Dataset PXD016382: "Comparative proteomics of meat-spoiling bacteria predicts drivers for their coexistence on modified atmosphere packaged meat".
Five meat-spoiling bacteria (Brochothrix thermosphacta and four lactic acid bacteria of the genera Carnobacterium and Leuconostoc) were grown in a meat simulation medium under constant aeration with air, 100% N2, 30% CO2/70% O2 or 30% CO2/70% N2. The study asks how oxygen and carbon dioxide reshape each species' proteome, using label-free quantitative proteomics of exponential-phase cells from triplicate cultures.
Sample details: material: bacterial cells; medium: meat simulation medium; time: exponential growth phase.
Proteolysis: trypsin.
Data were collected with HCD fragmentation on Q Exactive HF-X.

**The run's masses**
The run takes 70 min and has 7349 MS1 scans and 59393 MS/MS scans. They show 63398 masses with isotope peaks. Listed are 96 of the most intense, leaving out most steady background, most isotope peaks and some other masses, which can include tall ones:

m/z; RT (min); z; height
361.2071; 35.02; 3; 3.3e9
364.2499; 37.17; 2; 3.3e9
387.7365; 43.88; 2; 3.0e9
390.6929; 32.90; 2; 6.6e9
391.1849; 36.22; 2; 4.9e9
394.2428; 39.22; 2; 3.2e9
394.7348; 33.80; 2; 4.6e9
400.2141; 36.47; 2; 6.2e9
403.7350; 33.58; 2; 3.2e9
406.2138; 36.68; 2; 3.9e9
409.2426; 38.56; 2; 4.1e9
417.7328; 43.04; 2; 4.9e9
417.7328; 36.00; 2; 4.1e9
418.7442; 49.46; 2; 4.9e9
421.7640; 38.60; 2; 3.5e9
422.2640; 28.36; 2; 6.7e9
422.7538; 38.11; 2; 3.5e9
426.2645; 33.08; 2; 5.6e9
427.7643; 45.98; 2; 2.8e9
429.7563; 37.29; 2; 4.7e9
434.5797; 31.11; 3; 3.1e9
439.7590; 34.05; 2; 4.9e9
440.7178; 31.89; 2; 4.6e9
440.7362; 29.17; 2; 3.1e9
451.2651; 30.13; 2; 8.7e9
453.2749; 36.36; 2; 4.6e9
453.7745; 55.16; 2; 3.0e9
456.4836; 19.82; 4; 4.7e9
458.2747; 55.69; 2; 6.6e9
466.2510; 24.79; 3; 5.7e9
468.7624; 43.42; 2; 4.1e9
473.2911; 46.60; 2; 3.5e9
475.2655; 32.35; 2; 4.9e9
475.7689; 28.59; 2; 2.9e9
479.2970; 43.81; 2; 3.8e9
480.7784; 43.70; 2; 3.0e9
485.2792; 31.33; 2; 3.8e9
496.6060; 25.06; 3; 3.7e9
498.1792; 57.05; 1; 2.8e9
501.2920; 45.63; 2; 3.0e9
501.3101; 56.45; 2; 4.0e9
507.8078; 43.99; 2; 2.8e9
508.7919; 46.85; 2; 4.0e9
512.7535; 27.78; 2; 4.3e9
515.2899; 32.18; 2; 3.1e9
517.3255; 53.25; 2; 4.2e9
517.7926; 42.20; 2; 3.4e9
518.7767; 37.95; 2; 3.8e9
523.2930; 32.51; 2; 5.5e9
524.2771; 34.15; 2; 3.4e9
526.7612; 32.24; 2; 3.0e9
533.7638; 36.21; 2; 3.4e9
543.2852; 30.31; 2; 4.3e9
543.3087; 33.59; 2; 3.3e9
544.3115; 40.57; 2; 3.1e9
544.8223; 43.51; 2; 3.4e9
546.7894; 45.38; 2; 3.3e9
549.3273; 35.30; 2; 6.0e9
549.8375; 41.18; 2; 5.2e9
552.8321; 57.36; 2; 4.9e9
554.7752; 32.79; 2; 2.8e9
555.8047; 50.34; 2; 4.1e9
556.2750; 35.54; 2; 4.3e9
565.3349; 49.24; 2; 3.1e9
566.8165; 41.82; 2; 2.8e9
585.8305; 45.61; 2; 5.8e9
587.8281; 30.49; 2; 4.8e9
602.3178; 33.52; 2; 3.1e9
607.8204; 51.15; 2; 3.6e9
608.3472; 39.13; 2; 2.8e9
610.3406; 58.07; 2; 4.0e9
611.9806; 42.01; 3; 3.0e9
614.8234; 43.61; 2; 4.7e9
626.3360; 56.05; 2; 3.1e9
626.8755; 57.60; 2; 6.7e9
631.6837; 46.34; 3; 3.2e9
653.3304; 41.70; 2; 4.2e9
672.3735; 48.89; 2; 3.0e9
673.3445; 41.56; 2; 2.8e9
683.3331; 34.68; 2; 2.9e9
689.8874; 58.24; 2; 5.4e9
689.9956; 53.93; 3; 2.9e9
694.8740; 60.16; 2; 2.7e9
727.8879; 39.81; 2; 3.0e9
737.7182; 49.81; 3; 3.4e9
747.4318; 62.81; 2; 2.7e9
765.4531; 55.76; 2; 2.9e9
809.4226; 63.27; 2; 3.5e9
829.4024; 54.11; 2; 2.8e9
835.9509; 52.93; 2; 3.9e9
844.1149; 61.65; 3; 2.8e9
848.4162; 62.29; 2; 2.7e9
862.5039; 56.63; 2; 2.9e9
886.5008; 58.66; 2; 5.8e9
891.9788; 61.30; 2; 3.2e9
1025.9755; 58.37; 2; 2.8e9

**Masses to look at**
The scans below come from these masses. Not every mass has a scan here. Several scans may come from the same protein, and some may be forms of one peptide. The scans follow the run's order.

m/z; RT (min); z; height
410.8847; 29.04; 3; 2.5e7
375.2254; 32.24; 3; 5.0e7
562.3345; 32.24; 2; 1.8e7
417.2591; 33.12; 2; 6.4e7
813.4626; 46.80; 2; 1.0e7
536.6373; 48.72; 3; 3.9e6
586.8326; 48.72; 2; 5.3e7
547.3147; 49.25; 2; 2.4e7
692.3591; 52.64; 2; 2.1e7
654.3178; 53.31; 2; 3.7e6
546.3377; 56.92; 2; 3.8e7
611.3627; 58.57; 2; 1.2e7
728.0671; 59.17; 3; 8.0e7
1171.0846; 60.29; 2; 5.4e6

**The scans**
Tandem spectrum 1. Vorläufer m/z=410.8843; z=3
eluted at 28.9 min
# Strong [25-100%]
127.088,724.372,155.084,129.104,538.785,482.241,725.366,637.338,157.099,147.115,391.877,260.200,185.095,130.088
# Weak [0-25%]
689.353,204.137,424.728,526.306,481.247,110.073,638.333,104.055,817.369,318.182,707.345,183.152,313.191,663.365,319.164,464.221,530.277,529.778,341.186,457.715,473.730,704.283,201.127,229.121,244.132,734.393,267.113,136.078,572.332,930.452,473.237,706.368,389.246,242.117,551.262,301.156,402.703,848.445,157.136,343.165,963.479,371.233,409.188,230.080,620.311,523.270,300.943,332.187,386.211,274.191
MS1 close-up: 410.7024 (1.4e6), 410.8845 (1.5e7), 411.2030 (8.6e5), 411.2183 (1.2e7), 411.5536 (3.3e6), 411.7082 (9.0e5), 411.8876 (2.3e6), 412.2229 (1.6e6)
Explained peaks: y1 +K = 147.115 | y2 +L = 260.200 | y3 +E = 389.246 | y4 +H = 526.306 | y5 +H = 663.365 | y5^2+ = 332.187 | y7 +NA = 848.445 | y7^2+ = 424.728 | y8 +D = 963.479 | y8^2+ = 482.241 | y9^2+ +L = 538.785 | y10^3+ +P = 391.877 | b2 +GP = 155.084 | y1-H2O = 129.104 | y1-NH3 = 130.088 | y3-H2O = 371.233 | y8-H2O^2+ = 473.237 | y8-NH3^2+ = 473.730 | y9-H2O^2+ = 529.778 | a2 = 127.088 | LD-CO internal = 201.127 | LD internal = 229.121 | DN internal = 230.080 | HE internal = 267.113 | LDN internal = 343.165 | H immonium = 110.073 | y9-H2O^2+ isotope = 530.277
Hits:
1) GPLDNAHHELK [confident]

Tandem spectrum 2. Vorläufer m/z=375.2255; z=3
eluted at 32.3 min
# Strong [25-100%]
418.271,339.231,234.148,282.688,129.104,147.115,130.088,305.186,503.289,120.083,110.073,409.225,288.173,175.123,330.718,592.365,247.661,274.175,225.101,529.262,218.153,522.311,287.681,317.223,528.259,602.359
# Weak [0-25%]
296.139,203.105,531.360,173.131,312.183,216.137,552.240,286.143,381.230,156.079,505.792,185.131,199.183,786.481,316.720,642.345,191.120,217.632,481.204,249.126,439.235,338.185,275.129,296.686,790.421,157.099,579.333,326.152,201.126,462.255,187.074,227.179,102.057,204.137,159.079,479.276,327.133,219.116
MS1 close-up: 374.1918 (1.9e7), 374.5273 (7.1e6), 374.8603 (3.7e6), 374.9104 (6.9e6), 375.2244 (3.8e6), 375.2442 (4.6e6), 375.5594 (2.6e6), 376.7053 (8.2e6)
Explained peaks: y1 +K = 147.115 | y2 +A = 218.153 | y3 +V = 317.223 | y5 +GE = 503.289 | y6 +V = 602.359 | y8 +AI = 786.481 | y10^2+ +SH = 505.792 | b2 +IS = 201.126 | b3 +H = 338.185 | b4 +A = 409.225 | b5 +I = 522.311 | y1-H2O = 129.104 | y1-NH3 = 130.088 | a2 = 173.131 | a4 = 381.230 | VGE internal = 286.143 | SHA internal = 296.139 | E immonium = 102.057 | H immonium = 110.073
Hits:
1) ISHAIVGEVAK [confident]

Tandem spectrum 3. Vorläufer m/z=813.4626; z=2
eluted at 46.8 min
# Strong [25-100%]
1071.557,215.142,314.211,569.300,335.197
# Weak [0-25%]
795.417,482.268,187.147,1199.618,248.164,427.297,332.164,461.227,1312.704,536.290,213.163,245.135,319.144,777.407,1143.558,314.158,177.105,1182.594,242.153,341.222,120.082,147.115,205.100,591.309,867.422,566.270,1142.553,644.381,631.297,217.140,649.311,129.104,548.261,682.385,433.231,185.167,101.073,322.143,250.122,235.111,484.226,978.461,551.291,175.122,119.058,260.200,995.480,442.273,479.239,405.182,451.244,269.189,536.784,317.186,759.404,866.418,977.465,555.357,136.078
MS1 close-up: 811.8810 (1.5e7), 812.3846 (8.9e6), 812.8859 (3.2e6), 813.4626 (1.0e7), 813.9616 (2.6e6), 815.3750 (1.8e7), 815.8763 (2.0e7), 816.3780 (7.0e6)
Explained peaks: y1 +R = 175.122 | y5 = 644.381 | y6 +D = 759.404 | y9 +PNT = 1071.557 | y10 +Q = 1199.618 | y11 +L = 1312.704 | b2 +TL = 215.142 | b3 +V = 314.211 | b4 +L = 427.297 | b5 +Q = 555.357 | y8-NH3^2+ = 479.239 | y10-NH3 = 1182.594 | y10-H2O^2+ = 591.309 | a2 = 187.147 | LV-CO internal = 185.167 | LV internal = 213.163 | LQ internal = 242.153 | VLQ internal = 341.222 | Q immonium = 101.073
Hits:
1) TLVLQPNTDEQIVR [probable]

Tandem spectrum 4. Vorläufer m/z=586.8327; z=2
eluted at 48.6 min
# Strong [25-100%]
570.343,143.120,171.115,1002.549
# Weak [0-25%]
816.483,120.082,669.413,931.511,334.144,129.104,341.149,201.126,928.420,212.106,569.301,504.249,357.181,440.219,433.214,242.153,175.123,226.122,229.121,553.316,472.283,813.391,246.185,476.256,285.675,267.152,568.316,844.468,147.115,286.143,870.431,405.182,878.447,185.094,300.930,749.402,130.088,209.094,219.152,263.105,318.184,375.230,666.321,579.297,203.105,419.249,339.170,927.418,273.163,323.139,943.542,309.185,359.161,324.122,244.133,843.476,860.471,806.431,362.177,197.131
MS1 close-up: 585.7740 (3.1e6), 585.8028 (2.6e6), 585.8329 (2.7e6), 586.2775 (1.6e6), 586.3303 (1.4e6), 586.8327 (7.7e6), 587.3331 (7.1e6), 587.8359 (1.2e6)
Explained peaks: y1 +R = 175.123 | y5 = 570.343 | y5^2+ = 285.675 | y6 +V = 669.413 | y7 +F = 816.483 | y8 +D = 931.511 | y9 +A = 1002.549 | b2 +AV = 171.115 | b3 +A = 242.153 | b4 +D = 357.181 | b5 +F = 504.249 | y5-NH3 = 553.316 | b4-H2O = 339.170 | a2 = 143.120 | a5 = 476.256 | VP internal = 197.131 | DF internal = 263.105 | VAD internal = 286.143 | ADF internal = 334.144 | DFV internal = 362.177 | VADF internal = 433.214 | F immonium = 120.082
Hits:
1) AVADFVPLNAR [confident]

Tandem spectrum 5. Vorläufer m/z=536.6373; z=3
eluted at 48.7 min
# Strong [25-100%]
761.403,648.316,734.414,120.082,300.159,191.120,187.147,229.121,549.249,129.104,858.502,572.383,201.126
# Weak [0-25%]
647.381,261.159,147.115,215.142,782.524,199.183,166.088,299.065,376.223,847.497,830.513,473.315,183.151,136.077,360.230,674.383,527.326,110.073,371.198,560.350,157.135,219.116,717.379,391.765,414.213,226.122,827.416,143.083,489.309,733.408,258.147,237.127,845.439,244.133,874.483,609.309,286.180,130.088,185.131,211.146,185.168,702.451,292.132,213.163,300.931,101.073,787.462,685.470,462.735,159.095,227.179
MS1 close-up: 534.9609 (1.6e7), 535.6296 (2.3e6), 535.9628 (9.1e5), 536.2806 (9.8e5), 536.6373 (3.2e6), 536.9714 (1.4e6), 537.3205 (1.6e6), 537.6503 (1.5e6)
Explained peaks: y1 +K = 147.115 | y3 +TQ = 376.223 | y4 +L = 489.309 | y5 +A = 560.350 | y6 +S = 647.381 | y7 +S = 734.414 | y8 +I = 847.497 | b4 = 549.249 | b5 +V = 648.316 | b6 +L = 761.403 | b7 +I = 874.483 | y1-H2O = 129.104 | y1-NH3 = 130.088 | y2-NH3 = 258.147 | y7-NH3 = 717.379 | a6 = 733.408 | ALT internal = 286.180 | Q immonium = 101.073 | Y immonium = 136.077
Hits:
1) NRYDVLISSALTQK [confident]
Probable co-eluting peptide: AFEQHLTPIVIVNK (3+), giving b2 = 219.116 | y2 = 261.159 | y3 = 360.230 | y4 = 473.315 | y5 = 572.383 | y6 = 685.470 | y7 = 782.524 | b7 = 827.416

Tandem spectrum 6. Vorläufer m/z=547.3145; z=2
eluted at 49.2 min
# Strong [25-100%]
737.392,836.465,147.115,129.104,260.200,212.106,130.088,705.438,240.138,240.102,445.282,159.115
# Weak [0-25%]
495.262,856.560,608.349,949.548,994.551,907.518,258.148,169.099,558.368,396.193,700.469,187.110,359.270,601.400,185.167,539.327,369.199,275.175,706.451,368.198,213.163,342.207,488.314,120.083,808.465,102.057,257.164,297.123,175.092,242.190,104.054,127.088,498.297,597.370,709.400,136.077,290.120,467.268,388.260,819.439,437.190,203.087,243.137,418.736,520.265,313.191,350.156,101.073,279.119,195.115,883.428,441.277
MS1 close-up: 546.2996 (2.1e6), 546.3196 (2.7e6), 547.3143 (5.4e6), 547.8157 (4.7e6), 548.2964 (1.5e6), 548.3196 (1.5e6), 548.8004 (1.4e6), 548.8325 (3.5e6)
Explained peaks: y1 +K = 147.115 | y2 +Q = 275.175 | y3 +I = 388.260 | y4 +G = 445.282 | y5 +I = 558.368 | y6 +F = 705.438 | y8 +AM = 907.518 | y9 +S = 994.551 | b2 +VS = 187.110 | b3 +A = 258.148 | y1-H2O = 129.104 | y1-NH3 = 130.088 | y2-H2O = 257.164 | b2-H2O = 169.099 | b3-H2O = 240.138 | a2 = 159.115 | AM-CO internal = 175.092 | AM internal = 203.087 | MF internal = 279.119 | SAM internal = 290.120 | AMF internal = 350.156 | SAMF internal = 437.190 | Q immonium = 101.073 | M immonium = 104.054 | F immonium = 120.083
Hits:
1) VSAMFIGIQK [confident]

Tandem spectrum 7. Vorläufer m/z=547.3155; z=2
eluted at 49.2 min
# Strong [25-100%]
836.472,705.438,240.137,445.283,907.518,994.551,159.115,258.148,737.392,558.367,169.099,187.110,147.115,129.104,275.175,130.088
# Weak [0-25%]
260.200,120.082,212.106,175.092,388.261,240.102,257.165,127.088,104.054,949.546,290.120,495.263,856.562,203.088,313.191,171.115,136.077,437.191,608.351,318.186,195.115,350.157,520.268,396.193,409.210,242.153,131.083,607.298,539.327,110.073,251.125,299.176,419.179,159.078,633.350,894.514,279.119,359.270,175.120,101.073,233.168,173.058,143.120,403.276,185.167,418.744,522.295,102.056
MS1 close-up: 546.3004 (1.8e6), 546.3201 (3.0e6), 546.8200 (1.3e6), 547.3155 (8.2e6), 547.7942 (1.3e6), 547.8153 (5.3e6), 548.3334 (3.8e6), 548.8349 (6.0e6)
Same precursor as scan 6 and at about the same time. Recurring here: scan 6's y1, y2, y3, y4, y5, y6, y8 and y9.
Explained peaks: y1 +K = 147.115 | y2 +Q = 275.175 | y3 +I = 388.261 | y4 +G = 445.283 | y5 +I = 558.367 | y6 +F = 705.438 | y7^2+ +M = 418.744 | y8 +A = 907.518 | y9 +S = 994.551 | b2 +VS = 187.110 | b3 +A = 258.148 | y1-H2O = 129.104 | y1-NH3 = 130.088 | y2-H2O = 257.165 | b2-H2O = 169.099 | b3-H2O = 240.137 | a2 = 159.115 | SA-CO internal = 131.083 | IG-CO internal = 143.120 | SA internal = 159.078 | IG internal = 171.115 | AM-CO internal = 175.092 | AM internal = 203.088 | IQ internal = 242.153 | MF-CO internal = 251.125 | MF internal = 279.119 | SAM internal = 290.120 | GIQ internal = 299.176 | FIG internal = 318.186 | AMF internal = 350.157 | SAMF internal = 437.191 | Q immonium = 101.073 | M immonium = 104.054 | F immonium = 120.082
Hits:
1) VSAMFIGIQK [confident]

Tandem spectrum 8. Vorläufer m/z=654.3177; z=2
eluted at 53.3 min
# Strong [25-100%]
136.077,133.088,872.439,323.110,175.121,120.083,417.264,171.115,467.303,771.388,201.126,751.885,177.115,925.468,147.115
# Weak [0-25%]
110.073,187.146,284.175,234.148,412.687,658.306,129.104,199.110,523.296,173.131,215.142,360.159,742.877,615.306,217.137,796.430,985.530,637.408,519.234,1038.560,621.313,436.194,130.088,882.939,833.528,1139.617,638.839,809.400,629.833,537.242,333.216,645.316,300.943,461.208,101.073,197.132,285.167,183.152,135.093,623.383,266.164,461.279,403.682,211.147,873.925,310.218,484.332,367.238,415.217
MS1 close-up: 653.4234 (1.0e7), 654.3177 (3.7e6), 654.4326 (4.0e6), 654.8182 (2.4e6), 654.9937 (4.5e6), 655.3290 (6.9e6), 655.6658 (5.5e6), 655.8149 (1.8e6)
Explained peaks: y1 +K = 147.115 | y2 +H = 284.175 | y3 +M = 415.217 | y5 +NE = 658.306 | y6 +L = 771.388 | y7 +T = 872.439 | y8 +L = 985.530 | b2 +[+27.9949]-MY = 323.110 | b3 +L = 436.194 | b4 +T = 537.242 | y1-H2O = 129.104 | y1-NH3 = 130.088 | y2-H2O = 266.164 | b4-H2O = 519.234 | precursor-H2O^2+ = 645.316 | H immonium = 110.073 | Y immonium = 136.077
Hits:
1) [+27.9949]-MYLTLNEMHK [likely]

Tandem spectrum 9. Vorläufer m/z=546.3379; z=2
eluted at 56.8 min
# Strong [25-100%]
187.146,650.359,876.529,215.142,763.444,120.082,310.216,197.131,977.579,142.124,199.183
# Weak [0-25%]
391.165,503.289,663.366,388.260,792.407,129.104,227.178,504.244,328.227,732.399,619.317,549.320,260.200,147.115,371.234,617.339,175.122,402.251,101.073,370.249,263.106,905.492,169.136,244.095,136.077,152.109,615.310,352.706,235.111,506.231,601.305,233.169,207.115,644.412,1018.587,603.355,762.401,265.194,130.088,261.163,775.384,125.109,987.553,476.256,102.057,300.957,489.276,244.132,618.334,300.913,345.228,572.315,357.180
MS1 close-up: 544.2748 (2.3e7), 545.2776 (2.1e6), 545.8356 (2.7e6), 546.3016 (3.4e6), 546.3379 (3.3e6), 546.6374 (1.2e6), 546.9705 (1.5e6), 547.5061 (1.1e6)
Explained peaks: y1 +K = 147.115 | y2 +L = 260.200 | y3 +Q = 388.260 | y4 +D = 503.289 | y5 +F = 650.359 | y6 +I = 763.444 | y7 +L = 876.529 | y8 +T = 977.579 | b2 +IT = 215.142 | b3 +L = 328.227 | y1-H2O = 129.104 | y1-NH3 = 130.088 | y3-H2O = 370.249 | y3-NH3 = 371.234 | b2-H2O = 197.131 | b3-H2O = 310.216 | a2 = 187.146 | LI-CO internal = 199.183 | LI internal = 227.178 | IF-CO internal = 233.169 | FD-CO internal = 235.111 | DQ internal = 244.095 | IF internal = 261.163 | FD internal = 263.106 | DQL internal = 357.180 | FDQ internal = 391.165 | LIFD internal = 489.276 | Q immonium = 101.073 | F immonium = 120.082
Hits:
1) ITLIFDQLK with an M+1 precursor [confident]

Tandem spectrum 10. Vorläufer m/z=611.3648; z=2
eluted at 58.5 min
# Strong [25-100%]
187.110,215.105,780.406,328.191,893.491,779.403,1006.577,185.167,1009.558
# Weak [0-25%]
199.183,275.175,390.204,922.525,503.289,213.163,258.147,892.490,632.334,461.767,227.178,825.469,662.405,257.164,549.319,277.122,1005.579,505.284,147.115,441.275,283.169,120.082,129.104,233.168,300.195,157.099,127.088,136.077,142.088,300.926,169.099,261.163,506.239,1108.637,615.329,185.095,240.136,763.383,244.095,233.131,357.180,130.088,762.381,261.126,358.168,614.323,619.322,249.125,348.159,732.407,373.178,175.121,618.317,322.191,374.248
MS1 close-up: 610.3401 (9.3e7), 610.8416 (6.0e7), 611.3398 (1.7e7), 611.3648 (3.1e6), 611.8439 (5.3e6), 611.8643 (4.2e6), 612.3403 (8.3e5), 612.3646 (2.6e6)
Explained peaks: y1 +R = 175.121 | y2 +F = 322.191 | y4 +NL = 549.319 | y5 +L = 662.405 | y6 +Y = 825.469 | y7 +P = 922.525 | y7^2+ = 461.767 | y8 +S = 1009.558 | y8^2+ = 505.284 | y9 +V = 1108.637 | b2 +IV = 213.163 | b3 +S = 300.195 | a2 = 185.167 | F immonium = 120.082 | Y immonium = 136.077
Hits:
1) IVSPYLNLFR [probable]
Probable co-eluting peptide: DVLLFELDQK (2+), giving y1 = 147.115 | b2 = 215.105 | y2 = 275.175 | b3 = 328.191 | y3 = 390.204 | b4 = 441.275 | y4 = 503.289 | y5 = 632.334 | y6 = 779.403 | y7 = 892.490 | y8 = 1005.579

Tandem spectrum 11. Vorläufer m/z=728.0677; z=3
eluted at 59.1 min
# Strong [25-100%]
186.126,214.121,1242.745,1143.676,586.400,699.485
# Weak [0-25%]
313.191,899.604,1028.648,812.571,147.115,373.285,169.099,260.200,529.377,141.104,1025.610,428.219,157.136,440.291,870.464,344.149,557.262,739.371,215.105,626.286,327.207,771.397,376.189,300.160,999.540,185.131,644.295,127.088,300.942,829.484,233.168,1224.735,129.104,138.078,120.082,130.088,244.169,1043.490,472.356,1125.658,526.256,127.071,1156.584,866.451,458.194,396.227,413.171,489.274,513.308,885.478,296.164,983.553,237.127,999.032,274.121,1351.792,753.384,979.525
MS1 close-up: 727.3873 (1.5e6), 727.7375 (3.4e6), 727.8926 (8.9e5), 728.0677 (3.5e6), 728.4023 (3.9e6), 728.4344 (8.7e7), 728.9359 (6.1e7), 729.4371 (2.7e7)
Explained peaks: y1 +K = 147.115 | y3 +ND = 376.189 | y4 +L = 489.274 | y7 +NLL = 829.484 | y9 +PV = 1025.610 | y9^2+ = 513.308 | y18^2+ = 999.032 | b2 +LA = 185.131 | b3 +D = 300.160 | b10 = 1043.490 | b11 +L = 1156.584 | y1-H2O = 129.104 | y1-NH3 = 130.088 | a2 = 157.136 | y18^2+ isotope = 999.540
Hits:
1) LADIGSDHAYLPVNLLLNDK with an M+1 precursor [probable]

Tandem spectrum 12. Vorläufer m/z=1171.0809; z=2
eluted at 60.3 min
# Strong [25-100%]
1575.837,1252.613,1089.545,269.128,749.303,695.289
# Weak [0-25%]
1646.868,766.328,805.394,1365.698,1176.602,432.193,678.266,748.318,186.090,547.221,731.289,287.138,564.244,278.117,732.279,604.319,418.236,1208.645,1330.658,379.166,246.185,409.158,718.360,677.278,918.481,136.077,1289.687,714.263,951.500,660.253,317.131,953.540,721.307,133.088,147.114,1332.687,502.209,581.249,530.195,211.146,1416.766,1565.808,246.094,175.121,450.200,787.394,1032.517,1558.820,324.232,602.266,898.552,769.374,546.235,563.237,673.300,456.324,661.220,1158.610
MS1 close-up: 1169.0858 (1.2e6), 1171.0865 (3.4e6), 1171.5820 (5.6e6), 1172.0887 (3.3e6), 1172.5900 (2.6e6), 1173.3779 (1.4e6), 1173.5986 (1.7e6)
Explained peaks: y1 +K = 147.114 | y2 +V = 246.185 | y4 +GD = 418.236 | y7 +ANW[+15.9949] = 805.394 | y8 +L = 918.481 | y9 +N = 1032.517 | y12 +IYG = 1365.698 | y14 +PI = 1575.837 | y15 +A = 1646.868 | b2 +NA = 186.090 | b3 +T = 287.138 | b4 +Y = 450.200 | b5 +N = 564.244 | b6 +M = 695.289 | b7 +A = 766.328 | b10 +PII = 1089.545 | b11 +Y = 1252.613 | y7-H2O = 787.394 | y14-NH3 = 1558.820 | b3-H2O = 269.128 | b4-H2O = 432.193 | b5-H2O = 546.235 | b5-NH3 = 547.221 | b6-H2O = 677.278 | b6-NH3 = 678.266 | b7-H2O = 748.318 | b7-NH3 = 749.303 | PI internal = 211.146 | NM internal = 246.094 | YN internal = 278.117 | NMA internal = 317.131 | PII internal = 324.232 | TYN internal = 379.166 | YNM internal = 409.158 | Y immonium = 136.077
Hits:
1) NATYNMAPIIYGNLANW[+15.9949]GDVK [confident]

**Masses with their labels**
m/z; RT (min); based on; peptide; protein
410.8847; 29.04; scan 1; GPLDNAHHELK; tRNA (Adenine(22)-N(1))-methyltransferase TrmK (A0A9Q3SX65)
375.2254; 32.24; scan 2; ISHAIVGEVAK; tRNA (Adenine(22)-N(1))-methyltransferase TrmK (A0A9Q3SX65)
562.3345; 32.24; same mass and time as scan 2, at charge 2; ISHAIVGEVAK; tRNA (Adenine(22)-N(1))-methyltransferase TrmK (A0A9Q3SX65)
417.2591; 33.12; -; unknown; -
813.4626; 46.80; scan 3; TLVLQPNTDEQIVR; tRNA (Adenine(22)-N(1))-methyltransferase TrmK (A0A9Q3SX65)
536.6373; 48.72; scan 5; NRYDVLISSALTQK; Putative hemin transport system permease protein HrtB (A0AB35FZY4)
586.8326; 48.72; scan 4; AVADFVPLNAR; tRNA (Adenine(22)-N(1))-methyltransferase TrmK (A0A9Q3SX65)
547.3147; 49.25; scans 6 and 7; VSAMFIGIQK; Putative hemin transport system permease protein HrtB (A0AB35FZY4)
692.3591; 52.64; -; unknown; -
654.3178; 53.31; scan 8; [+27.9949]-MYLTLNEMHK (uncertain); Putative hemin transport system permease protein HrtB (A0AB35FZY4), if the peptide is right
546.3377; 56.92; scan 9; ITLIFDQLK with an M+1 precursor; tRNA (Adenine(22)-N(1))-methyltransferase TrmK (A0A9Q3SX65)
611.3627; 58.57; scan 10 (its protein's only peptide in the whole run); IVSPYLNLFR; YggT family protein (A0A9Q3XTY5) (rests on one peptide)
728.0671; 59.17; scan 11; LADIGSDHAYLPVNLLLNDK with an M+1 precursor; tRNA (Adenine(22)-N(1))-methyltransferase TrmK (A0A9Q3SX65)
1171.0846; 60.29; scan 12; NATYNMAPIIYGNLANW[+15.9949]GDVK; Putative hemin transport system permease protein HrtB (A0AB35FZY4)

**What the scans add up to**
- Scans 1, 2, 3, 4, 9 and 11: 6 peptides of tRNA (Adenine(22)-N(1))-methyltransferase TrmK (C122C_1197, A0A9Q3SX65). These scans cover residues 12-64, 118-131 and 198-206 of its 231 residues.
- Scans 5, 6, 7 and 12: 3 peptides of Putative hemin transport system permease protein HrtB (KII88_06095, A0AB35FZY4). These scans cover residues 101-110, 128-141 and 166-186 of its 351 residues. Scan 8 may belong here too.